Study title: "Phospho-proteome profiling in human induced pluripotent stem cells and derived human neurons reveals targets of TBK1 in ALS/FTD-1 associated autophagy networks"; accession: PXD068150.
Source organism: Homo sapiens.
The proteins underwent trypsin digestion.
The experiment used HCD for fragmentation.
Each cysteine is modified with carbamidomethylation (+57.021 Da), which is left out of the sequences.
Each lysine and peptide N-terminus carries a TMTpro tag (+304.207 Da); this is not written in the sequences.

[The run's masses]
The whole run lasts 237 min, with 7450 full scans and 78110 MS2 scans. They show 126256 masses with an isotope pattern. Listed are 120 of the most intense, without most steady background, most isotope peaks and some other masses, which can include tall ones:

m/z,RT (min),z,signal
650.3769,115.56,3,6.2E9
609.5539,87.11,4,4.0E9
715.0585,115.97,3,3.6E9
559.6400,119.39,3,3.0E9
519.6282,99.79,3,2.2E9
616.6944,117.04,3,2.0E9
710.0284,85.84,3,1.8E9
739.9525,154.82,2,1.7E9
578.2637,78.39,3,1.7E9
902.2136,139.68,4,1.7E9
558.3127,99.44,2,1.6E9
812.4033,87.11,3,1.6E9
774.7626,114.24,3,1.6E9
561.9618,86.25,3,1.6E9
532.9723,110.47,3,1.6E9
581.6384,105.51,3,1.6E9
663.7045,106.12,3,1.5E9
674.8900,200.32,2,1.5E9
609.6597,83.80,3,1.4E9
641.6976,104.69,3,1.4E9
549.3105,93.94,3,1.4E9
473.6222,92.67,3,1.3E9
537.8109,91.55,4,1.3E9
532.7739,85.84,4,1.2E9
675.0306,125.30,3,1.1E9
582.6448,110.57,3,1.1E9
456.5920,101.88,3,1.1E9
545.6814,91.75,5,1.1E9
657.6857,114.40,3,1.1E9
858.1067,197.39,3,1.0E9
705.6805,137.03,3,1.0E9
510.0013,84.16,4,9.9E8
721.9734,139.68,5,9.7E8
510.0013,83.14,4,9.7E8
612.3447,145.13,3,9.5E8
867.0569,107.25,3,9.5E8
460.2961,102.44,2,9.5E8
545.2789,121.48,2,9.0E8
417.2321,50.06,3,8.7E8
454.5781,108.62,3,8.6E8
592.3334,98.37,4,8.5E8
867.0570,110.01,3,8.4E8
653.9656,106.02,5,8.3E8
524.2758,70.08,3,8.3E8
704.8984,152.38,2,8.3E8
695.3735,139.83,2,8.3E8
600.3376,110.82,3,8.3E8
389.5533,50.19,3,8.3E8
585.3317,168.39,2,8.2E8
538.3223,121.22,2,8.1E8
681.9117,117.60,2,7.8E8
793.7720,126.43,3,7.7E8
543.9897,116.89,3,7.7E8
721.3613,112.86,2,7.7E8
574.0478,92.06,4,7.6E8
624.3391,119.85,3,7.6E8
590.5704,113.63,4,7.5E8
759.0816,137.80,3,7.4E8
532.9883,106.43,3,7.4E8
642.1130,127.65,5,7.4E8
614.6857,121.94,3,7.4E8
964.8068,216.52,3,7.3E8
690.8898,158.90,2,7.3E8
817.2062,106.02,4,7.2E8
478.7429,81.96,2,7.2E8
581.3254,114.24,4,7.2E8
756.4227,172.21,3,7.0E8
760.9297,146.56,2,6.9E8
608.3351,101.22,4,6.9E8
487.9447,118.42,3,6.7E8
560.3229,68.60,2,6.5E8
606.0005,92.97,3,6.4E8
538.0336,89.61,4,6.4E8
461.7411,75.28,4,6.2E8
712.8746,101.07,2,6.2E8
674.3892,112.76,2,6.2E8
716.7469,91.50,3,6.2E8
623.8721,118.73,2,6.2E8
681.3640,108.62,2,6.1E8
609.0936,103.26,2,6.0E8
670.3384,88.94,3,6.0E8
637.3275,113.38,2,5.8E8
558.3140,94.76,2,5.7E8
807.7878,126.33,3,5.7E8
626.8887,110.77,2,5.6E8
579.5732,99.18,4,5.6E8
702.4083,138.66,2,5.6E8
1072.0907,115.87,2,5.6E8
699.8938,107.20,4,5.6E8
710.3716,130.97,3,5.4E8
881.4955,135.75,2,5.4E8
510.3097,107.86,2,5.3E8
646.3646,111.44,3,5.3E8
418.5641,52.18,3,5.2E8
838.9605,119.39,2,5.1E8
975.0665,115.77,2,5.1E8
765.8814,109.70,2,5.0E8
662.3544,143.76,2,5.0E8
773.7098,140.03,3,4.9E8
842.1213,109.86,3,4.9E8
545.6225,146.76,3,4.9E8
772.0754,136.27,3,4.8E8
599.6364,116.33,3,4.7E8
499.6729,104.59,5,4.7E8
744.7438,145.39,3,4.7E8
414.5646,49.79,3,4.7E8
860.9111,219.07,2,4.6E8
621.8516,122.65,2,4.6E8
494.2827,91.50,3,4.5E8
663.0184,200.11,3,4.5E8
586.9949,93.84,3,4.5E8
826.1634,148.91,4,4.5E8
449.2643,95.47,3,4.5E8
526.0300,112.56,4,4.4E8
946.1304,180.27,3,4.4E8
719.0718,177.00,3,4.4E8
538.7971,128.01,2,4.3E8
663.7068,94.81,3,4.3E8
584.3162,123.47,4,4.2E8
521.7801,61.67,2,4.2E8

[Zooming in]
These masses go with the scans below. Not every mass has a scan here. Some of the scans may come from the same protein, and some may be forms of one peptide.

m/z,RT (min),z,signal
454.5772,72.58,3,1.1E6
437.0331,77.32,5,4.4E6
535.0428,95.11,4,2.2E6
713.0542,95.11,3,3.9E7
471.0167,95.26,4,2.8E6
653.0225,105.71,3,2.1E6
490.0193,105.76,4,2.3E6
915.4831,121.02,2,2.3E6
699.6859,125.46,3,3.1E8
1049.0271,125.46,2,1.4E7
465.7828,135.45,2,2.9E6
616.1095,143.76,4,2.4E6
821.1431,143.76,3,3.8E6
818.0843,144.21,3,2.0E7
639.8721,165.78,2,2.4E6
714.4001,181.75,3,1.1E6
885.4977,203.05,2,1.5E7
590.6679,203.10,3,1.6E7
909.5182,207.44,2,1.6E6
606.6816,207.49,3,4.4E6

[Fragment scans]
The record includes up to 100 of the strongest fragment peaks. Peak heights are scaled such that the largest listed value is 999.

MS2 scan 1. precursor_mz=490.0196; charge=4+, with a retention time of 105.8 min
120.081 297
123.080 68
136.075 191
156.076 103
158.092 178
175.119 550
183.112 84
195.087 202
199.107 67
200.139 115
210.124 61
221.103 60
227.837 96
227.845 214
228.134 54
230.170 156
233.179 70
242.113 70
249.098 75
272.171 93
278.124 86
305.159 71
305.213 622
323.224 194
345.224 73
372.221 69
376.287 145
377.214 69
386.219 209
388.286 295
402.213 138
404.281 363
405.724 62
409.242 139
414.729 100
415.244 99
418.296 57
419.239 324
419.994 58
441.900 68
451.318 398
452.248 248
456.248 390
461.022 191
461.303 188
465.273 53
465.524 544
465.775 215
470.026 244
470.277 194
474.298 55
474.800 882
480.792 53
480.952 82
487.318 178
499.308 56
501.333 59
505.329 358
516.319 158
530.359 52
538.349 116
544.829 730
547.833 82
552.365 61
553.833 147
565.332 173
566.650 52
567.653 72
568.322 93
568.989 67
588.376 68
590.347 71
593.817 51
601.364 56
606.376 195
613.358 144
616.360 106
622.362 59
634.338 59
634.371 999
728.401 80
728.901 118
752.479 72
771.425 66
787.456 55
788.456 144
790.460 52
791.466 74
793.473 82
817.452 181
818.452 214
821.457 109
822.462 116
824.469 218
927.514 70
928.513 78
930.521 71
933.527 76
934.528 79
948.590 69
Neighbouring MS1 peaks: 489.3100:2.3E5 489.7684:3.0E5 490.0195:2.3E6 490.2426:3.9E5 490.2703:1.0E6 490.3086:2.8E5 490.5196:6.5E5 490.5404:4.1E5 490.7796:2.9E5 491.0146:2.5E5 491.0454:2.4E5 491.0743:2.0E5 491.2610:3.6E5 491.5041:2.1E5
Fragment assignments:
175.119 y1 +R
419.239 y3 +PF
210.124 y3++
948.590 y5 +PK
474.800 y5++
593.817 y7++ +GT(ph)
441.900 y8+++ +H
404.281 b1 +V
505.329 b2 +T
634.371 b3 +E
771.425 b4 +H
386.219 b4++
414.729 b5++ +G
158.092 y1-NH3
305.159 y2-NH3
402.213 y3-NH3
516.319 y6-H3PO4++
544.829 y7-H3PO4++
613.358 y8-H3PO4++
728.401 y10-H3PO4++
487.318 b2-H2O
616.360 b3-H2O
405.724 b5-H2O++
456.248 b6-H3PO4++
376.287 a1
606.376 a3
465.524 parent-H3PO4++++
195.087 internal-HG
530.359 internal-PK
120.081 immonium F
305.213 tag ion
465.775 parent-H3PO4++++ isotope
728.901 y10-H3PO4++ isotope
Leading candidate: VTEHGT(ph)PKPFR
Estimated probability: 99%
Source protein: Rho guanine nucleotide exchange factor 12 (ARHGEF12, Q9NZN5)

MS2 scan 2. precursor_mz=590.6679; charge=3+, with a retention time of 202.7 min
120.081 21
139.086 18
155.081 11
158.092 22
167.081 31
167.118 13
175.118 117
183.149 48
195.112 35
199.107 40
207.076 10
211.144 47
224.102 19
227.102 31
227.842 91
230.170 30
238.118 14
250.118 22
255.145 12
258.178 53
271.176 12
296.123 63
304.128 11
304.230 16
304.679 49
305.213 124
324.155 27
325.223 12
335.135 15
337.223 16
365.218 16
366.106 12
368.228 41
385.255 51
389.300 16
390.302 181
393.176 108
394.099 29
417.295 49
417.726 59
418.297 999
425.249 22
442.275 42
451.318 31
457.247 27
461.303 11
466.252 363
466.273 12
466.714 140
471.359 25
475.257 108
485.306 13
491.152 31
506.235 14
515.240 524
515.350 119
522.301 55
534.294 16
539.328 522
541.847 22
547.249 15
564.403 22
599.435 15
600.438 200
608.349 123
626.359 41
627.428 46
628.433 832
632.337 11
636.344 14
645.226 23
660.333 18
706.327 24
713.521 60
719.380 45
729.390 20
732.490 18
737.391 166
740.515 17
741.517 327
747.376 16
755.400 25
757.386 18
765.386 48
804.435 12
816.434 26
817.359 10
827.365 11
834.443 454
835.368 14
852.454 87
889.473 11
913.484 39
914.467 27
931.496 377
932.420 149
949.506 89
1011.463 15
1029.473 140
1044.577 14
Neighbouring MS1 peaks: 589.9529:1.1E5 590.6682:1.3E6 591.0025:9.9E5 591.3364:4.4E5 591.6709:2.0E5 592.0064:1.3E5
Fragment assignments:
175.118 y1 +R
385.255 y3 +PL
442.275 y4 +G
539.328 y5 +P
706.327 y6 +S(ph)
835.368 y7 +E
932.420 y8 +P
466.714 y8++
1029.473 y9 +P
515.240 y9++
418.297 b1 +L
515.350 b2 +P
628.433 b3 +L
741.517 b4 +L
158.092 y1-NH3
271.176 y2-NH3
368.228 y3-NH3
425.249 y4-NH3
522.301 y5-NH3
608.349 y6-H3PO4
304.679 y6-H3PO4++
737.391 y7-H3PO4
817.359 y7-H2O
834.443 y8-H3PO4
417.726 y8-H3PO4++
931.496 y9-H3PO4
1011.463 y9-H2O
466.252 y9-H3PO4++
506.235 y9-H2O++
1044.577 y10-H3PO4
390.302 a1
600.438 a3
713.521 a4
155.081 internal-PG
167.118 internal-PP-CO
183.149 internal-PL-CO
195.112 internal-PP
199.107 internal-PE-CO
211.144 internal-PL
227.102 internal-PE
324.155 internal-PPE
365.218 internal-PGPL
394.099 internal-PES(ph)
491.152 internal-PPES(ph)
645.226 internal-PPES(ph)PG
305.213 tag ion
Leading candidate: LPLLPPES(ph)PGPLR
Estimated probability: 99%
Source protein: Protein scribble homolog (SCRIB, Q14160)

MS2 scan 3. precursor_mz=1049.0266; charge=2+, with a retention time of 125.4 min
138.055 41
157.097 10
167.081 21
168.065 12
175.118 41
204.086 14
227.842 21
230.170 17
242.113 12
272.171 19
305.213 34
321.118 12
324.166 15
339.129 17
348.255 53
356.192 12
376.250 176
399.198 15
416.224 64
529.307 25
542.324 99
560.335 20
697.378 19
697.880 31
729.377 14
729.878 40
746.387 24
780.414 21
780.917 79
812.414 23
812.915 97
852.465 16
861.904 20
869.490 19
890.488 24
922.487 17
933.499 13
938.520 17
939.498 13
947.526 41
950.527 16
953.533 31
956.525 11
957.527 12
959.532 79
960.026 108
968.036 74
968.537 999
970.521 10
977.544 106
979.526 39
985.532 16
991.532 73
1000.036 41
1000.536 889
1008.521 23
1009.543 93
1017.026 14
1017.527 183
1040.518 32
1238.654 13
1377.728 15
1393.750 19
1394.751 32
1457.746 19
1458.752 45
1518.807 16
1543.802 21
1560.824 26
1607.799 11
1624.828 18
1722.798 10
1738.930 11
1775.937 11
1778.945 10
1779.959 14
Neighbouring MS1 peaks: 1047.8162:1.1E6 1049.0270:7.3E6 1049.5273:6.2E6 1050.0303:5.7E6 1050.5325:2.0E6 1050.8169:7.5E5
Fragment assignments:
175.118 y1 +R
416.224 y4 +PGS
529.307 y5 +L
869.490 y8 +PSR
956.525 y9 +S
1457.746 y14
729.377 y14++
376.250 b1 +A
399.198 y4-NH3
852.465 y8-NH3
938.520 y9-H2O
939.498 y9-NH3
1393.750 y14-CH4SO
697.378 y14-CH4SO++
812.414 y16-H3PO4++
542.324 b3-H3PO4
348.255 a1
1000.036 parent-H3PO4++
1017.026 parent-CH4SO++
1040.518 parent-NH3++
305.213 tag ion
697.880 y14-CH4SO++ isotope
957.527 y9 isotope
Leading candidate: APS(ph)PSGLM(ox)SPSRLPGSR
Estimated probability: 85%
Source protein: Calmodulin-regulated spectrin-associated protein 3 (CAMSAP3, Q9P1Y5)

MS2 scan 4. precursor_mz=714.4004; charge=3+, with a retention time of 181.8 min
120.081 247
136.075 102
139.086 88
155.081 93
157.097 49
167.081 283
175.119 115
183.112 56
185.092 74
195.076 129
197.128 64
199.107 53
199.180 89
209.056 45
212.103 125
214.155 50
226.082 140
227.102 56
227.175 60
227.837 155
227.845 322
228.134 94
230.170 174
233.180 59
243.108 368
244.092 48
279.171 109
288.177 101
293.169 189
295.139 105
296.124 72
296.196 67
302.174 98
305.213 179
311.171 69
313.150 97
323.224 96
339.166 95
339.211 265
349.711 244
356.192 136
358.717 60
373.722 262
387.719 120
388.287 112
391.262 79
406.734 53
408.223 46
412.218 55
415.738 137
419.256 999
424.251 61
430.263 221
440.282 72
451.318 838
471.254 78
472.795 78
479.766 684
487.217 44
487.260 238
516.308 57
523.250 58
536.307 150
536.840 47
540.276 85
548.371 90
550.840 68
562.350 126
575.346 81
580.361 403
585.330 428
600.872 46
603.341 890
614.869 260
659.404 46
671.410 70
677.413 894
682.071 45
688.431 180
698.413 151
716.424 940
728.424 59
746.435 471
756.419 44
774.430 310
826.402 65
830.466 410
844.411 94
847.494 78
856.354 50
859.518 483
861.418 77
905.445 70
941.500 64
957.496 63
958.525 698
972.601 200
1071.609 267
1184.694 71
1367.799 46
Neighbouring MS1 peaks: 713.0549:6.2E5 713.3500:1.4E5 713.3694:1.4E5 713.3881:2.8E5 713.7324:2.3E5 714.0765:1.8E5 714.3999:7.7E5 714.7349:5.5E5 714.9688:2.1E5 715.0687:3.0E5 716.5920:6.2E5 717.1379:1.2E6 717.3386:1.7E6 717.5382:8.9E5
Fragment assignments:
451.318 y1 +K
580.361 y2 +E
677.413 y3 +P
339.211 y3++
844.411 y4 +S(ph)
957.496 y5 +L
419.256 b1 +N
516.308 b2 +P
603.341 b3 +S
716.424 b4 +I
830.466 b5 +N
958.525 b6 +Q
1071.609 b7 +I
1184.694 b8 +L
562.350 y2-H2O
659.404 y3-H2O
746.435 y4-H3PO4
826.402 y4-H2O
373.722 y4-H3PO4++
859.518 y5-H3PO4
430.263 y5-H3PO4++
972.601 y6-H3PO4
585.330 b3-H2O
698.413 b4-H2O
941.500 b6-NH3
391.262 a1
575.346 a3
688.431 a4
157.097 internal-PS-CO
167.081 internal-PS-H2O
185.092 internal-PS
199.107 internal-PE-CO
199.180 internal-IL-CO
227.102 internal-PE
227.175 internal-IL
228.134 internal-IN
243.108 internal-NQ
356.192 internal-INQ
412.218 internal-PSIN
540.276 internal-PSINQ
305.213 tag ion
Leading candidate: NPSINQILLS(ph)PEK
Estimated probability: 99%
Source protein: Proteasome activator complex subunit 4 (PSME4, Q14997)

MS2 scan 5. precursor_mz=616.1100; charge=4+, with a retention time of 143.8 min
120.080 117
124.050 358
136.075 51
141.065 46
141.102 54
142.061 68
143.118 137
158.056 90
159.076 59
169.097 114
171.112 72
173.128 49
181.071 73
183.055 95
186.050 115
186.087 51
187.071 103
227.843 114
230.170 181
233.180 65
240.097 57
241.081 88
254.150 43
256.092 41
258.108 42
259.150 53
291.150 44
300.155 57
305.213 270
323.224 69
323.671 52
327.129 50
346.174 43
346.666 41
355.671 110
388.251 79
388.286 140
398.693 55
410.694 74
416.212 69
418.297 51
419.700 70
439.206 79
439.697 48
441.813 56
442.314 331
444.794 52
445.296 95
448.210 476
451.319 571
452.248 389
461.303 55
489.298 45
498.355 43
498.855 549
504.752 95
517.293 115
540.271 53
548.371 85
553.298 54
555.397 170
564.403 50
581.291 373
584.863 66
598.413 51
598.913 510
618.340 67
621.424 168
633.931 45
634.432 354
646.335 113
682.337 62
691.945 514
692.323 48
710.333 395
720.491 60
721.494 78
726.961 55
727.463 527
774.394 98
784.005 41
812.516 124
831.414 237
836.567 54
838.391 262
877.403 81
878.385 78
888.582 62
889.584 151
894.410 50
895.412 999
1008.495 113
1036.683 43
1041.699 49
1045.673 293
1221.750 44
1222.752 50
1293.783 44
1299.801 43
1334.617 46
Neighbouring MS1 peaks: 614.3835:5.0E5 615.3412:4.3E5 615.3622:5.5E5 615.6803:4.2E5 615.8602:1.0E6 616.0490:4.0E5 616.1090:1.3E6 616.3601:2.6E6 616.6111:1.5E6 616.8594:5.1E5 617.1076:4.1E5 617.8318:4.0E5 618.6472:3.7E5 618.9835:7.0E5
Fragment assignments:
451.319 y1 +K
442.314 y2++ +K
498.855 y3++ +L
555.397 y4++ +L
598.913 y5++ +S
634.432 y6++ +A
691.945 y7++ +D
727.463 y8++ +A
784.005 y9++ +L
812.516 y10++ +G
452.248 b1 +M(ox)
581.291 b2 +E
710.333 b3 +E
838.391 b4 +Q
895.412 b5 +G
1008.495 b6 +L
517.293 b2-CH4SO
646.335 b3-CH4SO
692.323 b3-H2O
774.394 b4-CH4SO
831.414 b5-CH4SO
877.403 b5-H2O
878.385 b5-NH3
1334.617 b10-H2O
553.298 a2
682.337 a3
141.065 internal-AS-H2O
143.118 internal-GL-CO
159.076 internal-AS
171.112 internal-GL
186.087 internal-QG
187.071 internal-AD
240.097 internal-EQ-H2O
258.108 internal-EQ
300.155 internal-LAD
305.213 tag ion
Leading candidate: M(ox)EEQGLADASLLKK
Estimated probability: 99%
Source protein: Ataxin-10 (ATXN10, Q9UBB4)

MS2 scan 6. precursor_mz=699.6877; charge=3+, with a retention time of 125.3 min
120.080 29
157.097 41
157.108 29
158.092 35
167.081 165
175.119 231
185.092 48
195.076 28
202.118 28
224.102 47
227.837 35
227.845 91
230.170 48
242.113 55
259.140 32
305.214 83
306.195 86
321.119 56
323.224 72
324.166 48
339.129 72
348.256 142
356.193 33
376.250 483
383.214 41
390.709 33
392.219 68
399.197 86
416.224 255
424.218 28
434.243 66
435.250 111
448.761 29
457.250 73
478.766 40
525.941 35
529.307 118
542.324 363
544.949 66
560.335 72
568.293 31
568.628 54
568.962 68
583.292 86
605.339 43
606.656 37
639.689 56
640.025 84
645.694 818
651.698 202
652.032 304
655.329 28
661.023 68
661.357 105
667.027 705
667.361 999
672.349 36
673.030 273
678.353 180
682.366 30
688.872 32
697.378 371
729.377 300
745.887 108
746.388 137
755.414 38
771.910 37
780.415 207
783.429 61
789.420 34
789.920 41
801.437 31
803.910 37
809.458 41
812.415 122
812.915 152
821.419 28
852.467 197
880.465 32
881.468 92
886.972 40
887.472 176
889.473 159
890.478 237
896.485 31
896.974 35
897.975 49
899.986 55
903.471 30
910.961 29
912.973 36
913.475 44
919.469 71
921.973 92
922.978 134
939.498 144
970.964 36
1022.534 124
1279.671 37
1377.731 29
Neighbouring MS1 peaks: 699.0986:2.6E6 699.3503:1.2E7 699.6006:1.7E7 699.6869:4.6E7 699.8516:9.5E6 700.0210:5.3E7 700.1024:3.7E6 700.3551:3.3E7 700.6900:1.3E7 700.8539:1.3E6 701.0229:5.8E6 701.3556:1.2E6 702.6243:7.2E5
Same neutral mass as scan 3, in a different charge state and at about the same time. Shared peaks include scan 3's b1, y1, y4, y5 and y14++.
Fragment assignments:
175.119 y1 +R
416.224 y4 +PGS
529.307 y5 +L
435.250 y8++ +PSR
478.766 y9++ +S
729.377 y14++
376.250 b1 +A
157.108 y1-H2O
158.092 y1-NH3
399.197 y4-NH3
755.414 y7-NH3
852.467 y8-NH3
939.498 y9-NH3
697.378 y14-CH4SO++
812.415 y16-H3PO4++
542.324 b3-H3PO4
783.429 b6-H3PO4
912.973 b16-H3PO4++
348.256 a1
667.027 parent-H3PO4+++
678.353 parent-CH4SO+++
224.102 internal-PSG-H2O
242.113 internal-PSG
305.214 tag ion
667.361 parent-H3PO4+++ isotope
812.915 y16-H3PO4++ isotope
913.475 b16-H3PO4++ isotope
Leading candidate: APS(ph)PSGLM(ox)SPSRLPGSR
Estimated probability: 90%
Competing matches: APSPS(ph)GLM(ox)SPSRLPGSR, probability 10%
The peaks do not settle the modification site.
Source protein: Calmodulin-regulated spectrin-associated protein 3 (CAMSAP3, Q9P1Y5)

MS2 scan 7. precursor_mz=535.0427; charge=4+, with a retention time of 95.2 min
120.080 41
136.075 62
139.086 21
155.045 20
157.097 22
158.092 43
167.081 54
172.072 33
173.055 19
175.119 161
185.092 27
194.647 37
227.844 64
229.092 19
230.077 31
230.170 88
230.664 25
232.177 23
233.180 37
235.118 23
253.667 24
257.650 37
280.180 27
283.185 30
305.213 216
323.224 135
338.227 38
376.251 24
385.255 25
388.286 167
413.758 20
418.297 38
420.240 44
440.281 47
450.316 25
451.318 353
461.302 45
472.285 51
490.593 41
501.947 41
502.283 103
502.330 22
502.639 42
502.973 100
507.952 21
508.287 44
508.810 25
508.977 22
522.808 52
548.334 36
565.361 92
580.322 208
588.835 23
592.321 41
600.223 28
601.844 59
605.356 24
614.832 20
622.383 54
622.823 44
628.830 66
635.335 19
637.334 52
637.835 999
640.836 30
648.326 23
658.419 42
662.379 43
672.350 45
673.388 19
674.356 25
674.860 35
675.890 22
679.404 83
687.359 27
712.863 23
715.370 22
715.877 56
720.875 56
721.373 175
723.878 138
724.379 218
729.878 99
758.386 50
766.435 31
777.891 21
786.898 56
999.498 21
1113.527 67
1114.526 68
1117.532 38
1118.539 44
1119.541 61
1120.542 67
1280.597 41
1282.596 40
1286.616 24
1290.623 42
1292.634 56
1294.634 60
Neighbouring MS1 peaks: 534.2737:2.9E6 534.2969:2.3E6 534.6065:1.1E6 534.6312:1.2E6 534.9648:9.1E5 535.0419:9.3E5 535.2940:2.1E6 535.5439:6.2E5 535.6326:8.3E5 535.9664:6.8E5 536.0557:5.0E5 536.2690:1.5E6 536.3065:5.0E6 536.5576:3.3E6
Fragment assignments:
451.318 y1 +K
565.361 y2 +N
283.185 y2++
622.383 y3 +G
679.404 y4 +G
766.435 y5 +S
418.297 b1 +I
338.227 b3++ +TR
472.285 b6++ +PGN
522.808 b7++ +T
580.322 b8++ +D
637.835 b9++ +D
729.878 b11++ +PS
758.386 b12++ +G
786.898 b13++ +G
548.334 y2-NH3
605.356 y3-NH3
662.379 y4-NH3
1290.623 y10-H2O
658.419 b3-NH3
628.830 b9-H2O++
720.875 b11-H2O++
777.891 b13-H2O++
157.097 internal-PS-CO
167.081 internal-PS-H2O
172.072 internal-GN
185.092 internal-PS
229.092 internal-GGN
600.223 internal-PGNTDD
305.213 tag ion
Leading candidate: ITRPGNTDDPSGGNK
Estimated probability: 99%
Source protein: Heterogeneous nuclear ribonucleoprotein L-like (HNRNPLL, Q8WVV9)

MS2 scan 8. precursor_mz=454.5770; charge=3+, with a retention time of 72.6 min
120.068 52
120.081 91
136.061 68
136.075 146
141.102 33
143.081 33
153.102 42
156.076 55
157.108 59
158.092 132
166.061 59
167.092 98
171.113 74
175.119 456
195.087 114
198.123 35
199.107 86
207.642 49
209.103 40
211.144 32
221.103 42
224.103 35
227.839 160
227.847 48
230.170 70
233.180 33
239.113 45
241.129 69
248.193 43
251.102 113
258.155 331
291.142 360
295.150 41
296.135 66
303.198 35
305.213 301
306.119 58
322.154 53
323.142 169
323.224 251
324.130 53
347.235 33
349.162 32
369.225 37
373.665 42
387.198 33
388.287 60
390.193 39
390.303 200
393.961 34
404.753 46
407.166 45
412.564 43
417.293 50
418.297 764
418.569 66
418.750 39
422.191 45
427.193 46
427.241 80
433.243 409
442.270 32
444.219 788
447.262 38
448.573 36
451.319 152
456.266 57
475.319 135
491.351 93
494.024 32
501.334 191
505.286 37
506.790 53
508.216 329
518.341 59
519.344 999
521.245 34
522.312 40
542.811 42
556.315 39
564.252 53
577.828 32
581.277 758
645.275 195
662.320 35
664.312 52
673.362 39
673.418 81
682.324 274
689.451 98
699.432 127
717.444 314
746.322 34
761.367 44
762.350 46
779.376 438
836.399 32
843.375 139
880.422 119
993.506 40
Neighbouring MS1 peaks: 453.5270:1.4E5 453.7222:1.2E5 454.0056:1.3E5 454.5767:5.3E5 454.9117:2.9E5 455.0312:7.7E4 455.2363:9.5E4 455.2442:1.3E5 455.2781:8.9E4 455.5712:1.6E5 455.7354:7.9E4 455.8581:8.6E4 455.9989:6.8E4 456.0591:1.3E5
Fragment assignments:
175.119 y1 +R
322.154 y2 +M(ox)
508.216 y4 +GE
645.275 y5 +H
323.142 y5++
746.322 y6 +T
373.665 y6++
843.375 y7 +P
422.191 y7++
418.297 b1 +L
519.344 b2 +T
717.444 b4 +PT
456.266 b6++ +HG
157.108 y1-H2O
158.092 y1-NH3
258.155 y2-CH4SO
387.198 y3-CH4SO
444.219 y4-CH4SO
581.277 y5-CH4SO
291.142 y5-CH4SO++
682.324 y6-CH4SO
779.376 y7-CH4SO
390.193 y7-CH4SO++
880.422 y8-CH4SO
501.334 b2-H2O
699.432 b4-H2O
418.750 b5-H2O++
447.262 b6-H2O++
390.303 a1
491.351 a2
689.451 a4
433.243 parent-CH4SO+++
448.573 parent-H2O+++
296.135 internal-THG
306.119 internal-HGE-H2O
324.130 internal-HGE
305.213 tag ion
Leading candidate: LTPTHGEM(ox)R
Estimated probability: 99%
Source protein: ATP-binding cassette sub-family F member 1 (ABCF1, Q8NE71)

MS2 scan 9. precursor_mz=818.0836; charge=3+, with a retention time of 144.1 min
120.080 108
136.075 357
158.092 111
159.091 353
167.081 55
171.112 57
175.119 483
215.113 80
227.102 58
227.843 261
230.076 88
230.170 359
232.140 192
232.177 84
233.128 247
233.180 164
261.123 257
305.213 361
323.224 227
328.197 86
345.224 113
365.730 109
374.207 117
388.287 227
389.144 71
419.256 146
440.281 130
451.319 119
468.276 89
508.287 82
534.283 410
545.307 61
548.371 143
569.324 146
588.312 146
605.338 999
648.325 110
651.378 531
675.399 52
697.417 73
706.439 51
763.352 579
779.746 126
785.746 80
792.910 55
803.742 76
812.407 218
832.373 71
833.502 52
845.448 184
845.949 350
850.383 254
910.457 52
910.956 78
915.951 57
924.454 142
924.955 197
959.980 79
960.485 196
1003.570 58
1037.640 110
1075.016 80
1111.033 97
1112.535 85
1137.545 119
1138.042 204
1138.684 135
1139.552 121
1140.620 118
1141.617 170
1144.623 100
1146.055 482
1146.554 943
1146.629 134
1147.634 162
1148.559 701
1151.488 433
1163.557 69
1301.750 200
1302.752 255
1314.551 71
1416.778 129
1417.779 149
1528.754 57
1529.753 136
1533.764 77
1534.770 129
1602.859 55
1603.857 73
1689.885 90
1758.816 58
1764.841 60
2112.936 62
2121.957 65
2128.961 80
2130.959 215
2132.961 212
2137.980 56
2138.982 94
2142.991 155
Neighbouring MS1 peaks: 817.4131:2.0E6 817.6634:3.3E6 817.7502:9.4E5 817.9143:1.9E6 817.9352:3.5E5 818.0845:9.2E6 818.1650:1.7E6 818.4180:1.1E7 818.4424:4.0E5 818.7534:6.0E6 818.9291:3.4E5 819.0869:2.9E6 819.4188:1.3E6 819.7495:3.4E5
Fragment assignments:
175.119 y1 +R
232.140 y2 +G
345.224 y3 +L
508.287 y4 +Y
605.338 y5 +P
1037.640 y6 +K
1138.684 y7 +T
1301.750 y8 +Y
651.378 y8++
1416.778 y9 +D
1602.859 y10 +W
1689.885 y11 +S
845.448 y11++
959.980 y13++ +ND
419.256 b1 +N
534.283 b2 +D
648.325 b3 +N
763.352 b4 +D
850.383 b5 +S
1151.488 b7 +WD
1314.551 b8 +Y
924.454 b10++ +TK
158.092 y1-NH3
215.113 y2-NH3
328.197 y3-NH3
588.312 y5-NH3
832.373 b5-H2O
812.407 parent-NH3+++
171.112 internal-LG
230.076 internal-DN
233.128 internal-PY-CO
261.123 internal-PY
374.207 internal-PYL
389.144 internal-DSW
697.417 internal-YTK
136.075 immonium Y
159.091 immonium W
305.213 tag ion
845.949 y11++ isotope
924.955 b10++ isotope
1302.752 y8 isotope
1417.779 y9 isotope
1603.857 y10 isotope
Leading candidate: NDNDSWDYTKPYLGR
Estimated probability: 99%
Source protein: Heterogeneous nuclear ribonucleoprotein L-like (HNRNPLL, Q8WVV9)

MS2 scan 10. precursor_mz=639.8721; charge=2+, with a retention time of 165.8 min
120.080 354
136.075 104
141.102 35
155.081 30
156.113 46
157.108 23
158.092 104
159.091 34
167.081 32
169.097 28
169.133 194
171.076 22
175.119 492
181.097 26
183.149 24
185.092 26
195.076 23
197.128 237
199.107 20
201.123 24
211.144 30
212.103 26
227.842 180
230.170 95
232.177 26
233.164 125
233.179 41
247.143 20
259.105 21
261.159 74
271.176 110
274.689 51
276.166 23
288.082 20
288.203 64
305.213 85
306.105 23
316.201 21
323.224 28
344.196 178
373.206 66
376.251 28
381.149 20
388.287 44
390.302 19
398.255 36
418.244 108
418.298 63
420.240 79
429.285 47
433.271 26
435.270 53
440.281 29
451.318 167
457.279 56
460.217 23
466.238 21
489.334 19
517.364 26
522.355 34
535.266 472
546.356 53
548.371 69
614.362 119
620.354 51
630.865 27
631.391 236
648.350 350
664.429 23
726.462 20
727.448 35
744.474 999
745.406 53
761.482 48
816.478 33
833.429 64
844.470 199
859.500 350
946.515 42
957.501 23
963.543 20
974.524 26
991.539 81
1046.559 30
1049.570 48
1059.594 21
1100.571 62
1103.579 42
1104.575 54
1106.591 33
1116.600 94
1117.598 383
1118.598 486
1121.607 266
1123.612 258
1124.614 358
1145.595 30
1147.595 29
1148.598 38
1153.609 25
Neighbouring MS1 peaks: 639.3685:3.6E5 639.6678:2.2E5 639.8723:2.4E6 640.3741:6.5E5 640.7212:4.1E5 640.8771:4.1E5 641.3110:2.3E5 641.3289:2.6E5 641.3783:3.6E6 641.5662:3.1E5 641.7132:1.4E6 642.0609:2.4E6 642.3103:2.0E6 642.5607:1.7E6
Fragment assignments:
175.119 y1 +R
288.203 y2 +L
435.270 y3 +F
631.391 y5 +PV
316.201 y5++
744.474 y6 +I
859.500 y7 +D
420.240 b1 +D
535.266 b2 +D
648.350 b3 +I
745.406 b4 +P
844.470 b5 +V
991.539 b6 +F
157.108 y1-H2O
158.092 y1-NH3
271.176 y2-NH3
418.244 y3-NH3
614.362 y5-NH3
727.448 y6-NH3
620.354 a3
816.478 a5
963.543 a6
630.865 parent-H2O++
169.133 internal-PV-CO
183.149 internal-IP-CO
197.128 internal-PV
211.144 internal-IP
233.164 internal-FL-CO
247.143 internal-VF
261.159 internal-FL
344.196 internal-PVF
457.279 internal-IPVF
120.080 immonium F
305.213 tag ion
Leading candidate: DDIPVFLR
Estimated probability: 99%
Source protein: Ataxin-10 (ATXN10, Q9UBB4)

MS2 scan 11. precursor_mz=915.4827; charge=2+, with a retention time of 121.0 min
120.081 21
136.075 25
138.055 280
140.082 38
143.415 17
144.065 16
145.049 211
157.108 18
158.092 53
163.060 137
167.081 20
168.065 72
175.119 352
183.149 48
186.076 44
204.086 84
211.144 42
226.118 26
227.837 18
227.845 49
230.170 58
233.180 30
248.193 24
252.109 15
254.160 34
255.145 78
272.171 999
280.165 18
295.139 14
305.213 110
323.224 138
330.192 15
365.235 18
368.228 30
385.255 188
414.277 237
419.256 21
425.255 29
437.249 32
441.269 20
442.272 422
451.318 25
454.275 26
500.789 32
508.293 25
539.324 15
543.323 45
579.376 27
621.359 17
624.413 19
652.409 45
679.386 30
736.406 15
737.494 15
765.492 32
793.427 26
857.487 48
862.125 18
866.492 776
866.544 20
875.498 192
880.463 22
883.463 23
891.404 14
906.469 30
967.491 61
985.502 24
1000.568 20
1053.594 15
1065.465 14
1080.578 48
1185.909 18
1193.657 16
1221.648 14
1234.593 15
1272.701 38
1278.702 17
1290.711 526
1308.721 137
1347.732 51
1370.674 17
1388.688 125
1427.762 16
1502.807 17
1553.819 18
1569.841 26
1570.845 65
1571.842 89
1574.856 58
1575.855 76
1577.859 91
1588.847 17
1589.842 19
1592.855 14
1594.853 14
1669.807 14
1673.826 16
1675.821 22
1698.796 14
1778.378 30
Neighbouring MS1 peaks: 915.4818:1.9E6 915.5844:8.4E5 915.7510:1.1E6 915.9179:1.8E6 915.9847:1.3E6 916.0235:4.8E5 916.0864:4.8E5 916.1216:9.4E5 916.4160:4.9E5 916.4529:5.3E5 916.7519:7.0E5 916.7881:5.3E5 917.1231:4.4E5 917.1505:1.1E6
Fragment assignments:
175.119 y1 +R
385.255 y3 +PL
891.404 y8
1065.465 y10 +SS
1388.688 y13 +PLL
442.272 b1 +H
539.324 b2 +P
652.409 b3 +L
765.492 b4 +L
1053.594 b8
1278.702 b10 +PQ
157.108 y1-H2O
158.092 y1-NH3
368.228 y3-NH3
454.275 y4-H3PO4
679.386 y6-H3PO4
736.406 y7-H3PO4
793.427 y8-H3PO4
880.463 y9-H3PO4
967.491 y10-H3PO4
1080.578 y11-H3PO4
1193.657 y12-H3PO4
1290.711 y13-H3PO4
1370.674 y13-H2O
1347.732 b11-H3PO4
414.277 a1
624.413 a3
737.494 a4
866.492 parent-H3PO4++
906.469 parent-H2O++
183.149 internal-PL-CO
211.144 internal-PL
226.118 internal-PQ
305.213 tag ion
Leading candidate: HPLLSSGGPQS(ph)PLR
Estimated probability: 95%
Source protein: Calmodulin-regulated spectrin-associated protein 3 (CAMSAP3, Q9P1Y5)

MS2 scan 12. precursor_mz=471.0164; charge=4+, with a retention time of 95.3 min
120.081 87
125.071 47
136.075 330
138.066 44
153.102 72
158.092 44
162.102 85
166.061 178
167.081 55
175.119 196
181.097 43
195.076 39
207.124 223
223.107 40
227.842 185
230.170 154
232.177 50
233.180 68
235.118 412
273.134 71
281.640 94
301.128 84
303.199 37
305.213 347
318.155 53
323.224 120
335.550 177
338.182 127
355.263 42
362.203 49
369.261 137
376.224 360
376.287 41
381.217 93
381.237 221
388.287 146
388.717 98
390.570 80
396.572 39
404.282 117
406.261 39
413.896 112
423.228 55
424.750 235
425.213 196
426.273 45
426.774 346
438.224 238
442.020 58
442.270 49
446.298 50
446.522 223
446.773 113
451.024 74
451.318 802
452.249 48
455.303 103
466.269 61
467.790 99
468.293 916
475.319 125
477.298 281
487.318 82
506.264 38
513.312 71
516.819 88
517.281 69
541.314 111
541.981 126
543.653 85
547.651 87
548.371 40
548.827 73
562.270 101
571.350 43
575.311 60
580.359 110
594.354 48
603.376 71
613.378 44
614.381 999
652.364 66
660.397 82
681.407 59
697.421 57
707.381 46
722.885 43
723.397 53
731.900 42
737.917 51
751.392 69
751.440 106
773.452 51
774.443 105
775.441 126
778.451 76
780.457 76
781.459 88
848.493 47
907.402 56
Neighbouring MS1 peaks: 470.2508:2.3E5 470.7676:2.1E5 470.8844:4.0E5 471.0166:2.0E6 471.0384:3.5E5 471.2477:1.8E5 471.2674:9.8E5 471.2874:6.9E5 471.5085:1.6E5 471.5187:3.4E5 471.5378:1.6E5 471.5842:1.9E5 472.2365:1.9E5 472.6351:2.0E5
Fragment assignments:
451.318 y1 +K
614.381 y2 +Y
751.440 y3 +H
376.224 y3++
848.493 y4 +P
424.750 y4++
369.261 b1++ +K
426.774 b2++ +D
517.281 b3++ +T(ph)
423.228 b5+++ +PH
466.269 y5-H3PO4++
468.293 b3-H3PO4++
516.819 b4-H3PO4++
446.522 parent-H3PO4++++
136.075 immonium Y
305.213 tag ion
446.773 parent-H3PO4++++ isotope
Leading candidate: KDT(ph)PHYK
Estimated probability: 99%
Source protein: Protein scribble homolog (SCRIB, Q14160)

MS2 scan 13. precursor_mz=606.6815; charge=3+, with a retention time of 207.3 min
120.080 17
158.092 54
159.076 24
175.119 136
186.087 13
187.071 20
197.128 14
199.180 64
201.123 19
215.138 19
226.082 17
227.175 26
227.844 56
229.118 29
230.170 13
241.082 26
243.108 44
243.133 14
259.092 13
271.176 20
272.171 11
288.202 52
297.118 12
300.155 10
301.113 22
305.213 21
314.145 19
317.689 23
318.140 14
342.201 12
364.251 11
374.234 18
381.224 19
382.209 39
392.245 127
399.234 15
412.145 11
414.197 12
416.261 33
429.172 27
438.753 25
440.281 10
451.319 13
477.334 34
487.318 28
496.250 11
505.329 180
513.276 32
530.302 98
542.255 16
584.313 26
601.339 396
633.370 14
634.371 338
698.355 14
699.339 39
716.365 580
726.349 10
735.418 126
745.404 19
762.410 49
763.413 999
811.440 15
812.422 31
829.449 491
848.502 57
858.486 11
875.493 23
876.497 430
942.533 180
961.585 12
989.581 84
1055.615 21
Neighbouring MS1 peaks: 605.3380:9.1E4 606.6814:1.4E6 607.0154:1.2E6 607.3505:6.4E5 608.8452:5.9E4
Fragment assignments:
175.119 y1 +R
288.202 y2 +L
416.261 y3 +Q
530.302 y4 +N
601.339 y5 +A
716.365 y6 +D
829.449 y7 +L
942.533 y8 +L
1055.615 y9 +L
392.245 b1 +S
505.329 b2 +L
634.371 b3 +E
763.413 b4 +E
876.497 b5 +L
989.581 b6 +L
158.092 y1-NH3
271.176 y2-NH3
399.234 y3-NH3
513.276 y4-NH3
584.313 y5-NH3
698.355 y6-H2O
699.339 y6-NH3
811.440 y7-H2O
812.422 y7-NH3
487.318 b2-H2O
745.404 b4-H2O
858.486 b5-H2O
364.251 a1
477.334 a2
735.418 a4
848.502 a5
961.585 a6
159.076 internal-DA-CO
186.087 internal-AN
187.071 internal-DA
199.180 internal-LL-CO
201.123 internal-LD-CO
215.138 internal-LE-CO
227.175 internal-LL
229.118 internal-LD
241.082 internal-EE-H2O
243.108 internal-NQ
243.133 internal-LE
259.092 internal-EE
300.155 internal-LDA
301.113 internal-DAN
314.145 internal-ANQ
342.201 internal-LLD
414.197 internal-LDAN
429.172 internal-DANQ
305.213 tag ion
Leading candidate: SLEELLLDANQLR
Estimated probability: 99%
Source protein: Protein scribble homolog (SCRIB, Q14160) (or a close relative)

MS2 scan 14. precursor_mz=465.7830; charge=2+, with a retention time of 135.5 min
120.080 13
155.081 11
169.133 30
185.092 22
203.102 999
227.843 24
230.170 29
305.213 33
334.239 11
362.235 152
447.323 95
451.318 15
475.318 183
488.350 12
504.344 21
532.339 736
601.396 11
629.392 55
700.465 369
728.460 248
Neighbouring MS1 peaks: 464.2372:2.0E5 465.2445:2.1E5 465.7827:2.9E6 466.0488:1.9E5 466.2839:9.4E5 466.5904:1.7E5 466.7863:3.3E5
Fragment assignments:
203.102 y2 +PS
362.235 b1 +G
475.318 b2 +L
532.339 b3 +G
629.392 b4 +P
728.460 b5 +V
185.092 y2-H2O
334.239 a1
447.323 a2
504.344 a3
601.396 a4
700.465 a5
155.081 internal-GP
305.213 tag ion
Leading candidate: GLGPVPS
Estimated probability: 75%
Source protein: Protein scribble homolog (SCRIB, Q14160), if the peptide is right

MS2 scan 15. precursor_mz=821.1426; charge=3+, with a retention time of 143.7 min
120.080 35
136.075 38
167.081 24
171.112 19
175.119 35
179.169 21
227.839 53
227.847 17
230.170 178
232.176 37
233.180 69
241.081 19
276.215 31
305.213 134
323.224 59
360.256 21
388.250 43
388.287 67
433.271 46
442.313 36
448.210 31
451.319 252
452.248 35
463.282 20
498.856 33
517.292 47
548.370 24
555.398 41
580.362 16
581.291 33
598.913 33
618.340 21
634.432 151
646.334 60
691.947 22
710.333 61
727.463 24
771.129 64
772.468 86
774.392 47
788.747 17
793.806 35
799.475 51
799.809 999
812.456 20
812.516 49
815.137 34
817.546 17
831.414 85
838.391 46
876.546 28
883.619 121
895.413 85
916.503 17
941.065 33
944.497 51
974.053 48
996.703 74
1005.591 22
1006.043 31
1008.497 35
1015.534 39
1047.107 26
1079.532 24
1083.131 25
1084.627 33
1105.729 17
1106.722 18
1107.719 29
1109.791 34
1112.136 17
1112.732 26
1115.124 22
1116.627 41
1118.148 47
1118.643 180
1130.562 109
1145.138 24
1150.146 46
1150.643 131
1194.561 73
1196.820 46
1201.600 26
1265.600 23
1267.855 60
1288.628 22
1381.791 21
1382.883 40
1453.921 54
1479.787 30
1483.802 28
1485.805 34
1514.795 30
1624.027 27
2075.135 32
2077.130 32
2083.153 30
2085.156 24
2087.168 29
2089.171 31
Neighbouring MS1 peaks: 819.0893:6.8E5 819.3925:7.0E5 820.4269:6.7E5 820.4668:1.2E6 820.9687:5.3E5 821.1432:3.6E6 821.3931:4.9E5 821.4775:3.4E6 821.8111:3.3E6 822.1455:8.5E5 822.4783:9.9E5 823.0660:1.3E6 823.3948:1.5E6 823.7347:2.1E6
Same neutral mass as scan 5, in a different charge state and at about the same time. The peaks in common include that scan's y2++, y3++, y4++, y5++, y6++, y7++, y8++ and y10++.
Fragment assignments:
451.319 y1 +K
883.619 y2 +K
442.313 y2++
996.703 y3 +L
498.856 y3++
1109.791 y4 +L
555.398 y4++
1196.820 y5 +S
598.913 y5++
1267.855 y6 +A
634.432 y6++
1382.883 y7 +D
691.947 y7++
1453.921 y8 +A
727.463 y8++
1624.027 y10 +GL
812.516 y10++
876.546 y11++ +Q
941.065 y12++ +E
1005.591 y13++ +E
452.248 b1 +M(ox)
581.291 b2 +E
710.333 b3 +E
838.391 b4 +Q
895.413 b5 +G
1008.497 b6 +L
1079.532 b7 +A
1194.561 b8 +D
1265.600 b9 +A
517.292 b2-CH4SO
646.334 b3-CH4SO
774.392 b4-CH4SO
831.414 b5-CH4SO
944.497 b6-CH4SO
1015.534 b7-CH4SO
1130.562 b8-CH4SO
1201.600 b9-CH4SO
1288.628 b10-CH4SO
1514.795 b12-CH4SO
799.809 parent-CH4SO+++
815.137 parent-H2O+++
305.213 tag ion
Leading candidate: M(ox)EEQGLADASLLKK
Estimated probability: 99%
Source protein: Ataxin-10 (ATXN10, Q9UBB4)

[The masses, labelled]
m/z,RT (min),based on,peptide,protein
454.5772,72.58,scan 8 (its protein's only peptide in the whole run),LTPTHGEM(ox)R,ABCF1 (rests on one peptide)
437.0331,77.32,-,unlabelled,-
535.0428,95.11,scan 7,ITRPGNTDDPSGGNK,HNRNPLL
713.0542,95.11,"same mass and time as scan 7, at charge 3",ITRPGNTDDPSGGNK,HNRNPLL
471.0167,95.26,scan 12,KDT(ph)PHYK,SCRIB
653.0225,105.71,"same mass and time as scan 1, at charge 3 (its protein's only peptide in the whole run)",VTEHGT(ph)PKPFR,ARHGEF12 (rests on one peptide)
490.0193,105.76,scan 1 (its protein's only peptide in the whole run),VTEHGT(ph)PKPFR,ARHGEF12 (rests on one peptide)
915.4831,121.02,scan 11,HPLLSSGGPQS(ph)PLR,CAMSAP3
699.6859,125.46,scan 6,APS(ph)PSGLM(ox)SPSRLPGSR (site uncertain),CAMSAP3
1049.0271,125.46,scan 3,APS(ph)PSGLM(ox)SPSRLPGSR,CAMSAP3
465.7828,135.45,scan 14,GLGPVPS (uncertain),"SCRIB, if the peptide is right"
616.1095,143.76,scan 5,M(ox)EEQGLADASLLKK,ATXN10
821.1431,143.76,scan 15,M(ox)EEQGLADASLLKK,ATXN10
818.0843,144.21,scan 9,NDNDSWDYTKPYLGR,HNRNPLL
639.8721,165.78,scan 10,DDIPVFLR,ATXN10
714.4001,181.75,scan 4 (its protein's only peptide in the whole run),NPSINQILLS(ph)PEK,PSME4 (rests on one peptide)
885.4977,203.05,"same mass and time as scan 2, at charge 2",LPLLPPES(ph)PGPLR,SCRIB
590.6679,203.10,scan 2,LPLLPPES(ph)PGPLR,SCRIB
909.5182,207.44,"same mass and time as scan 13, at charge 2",SLEELLLDANQLR,SCRIB (or a close relative)
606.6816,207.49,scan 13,SLEELLLDANQLR,SCRIB (or a close relative)

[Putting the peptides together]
- Scans 2, 12 and 13: 3 peptides of Protein scribble homolog (SCRIB, Q14160). These scans cover residues 37-49, 605-611 and 846-858 of its 1655 residues. 1 of the peptides could also come from a close relative. Scan 14 may belong here too.
- Scans 3, 6 and 11: 2 peptides of Calmodulin-regulated spectrin-associated protein 3 (CAMSAP3, Q9P1Y5). These scans cover residues 358-371 and 1072-1088 of its 1249 residues.
- Scans 5, 10 and 15: 2 peptides of Ataxin-10 (ATXN10, Q9UBB4). These scans cover residues 263-270 and 439-452 of its 475 residues.
- Scans 7 and 9: 2 peptides of Heterogeneous nuclear ribonucleoprotein L-like (HNRNPLL, Q8WVV9). These scans cover residues 153-167 and 252-266 of its 542 residues.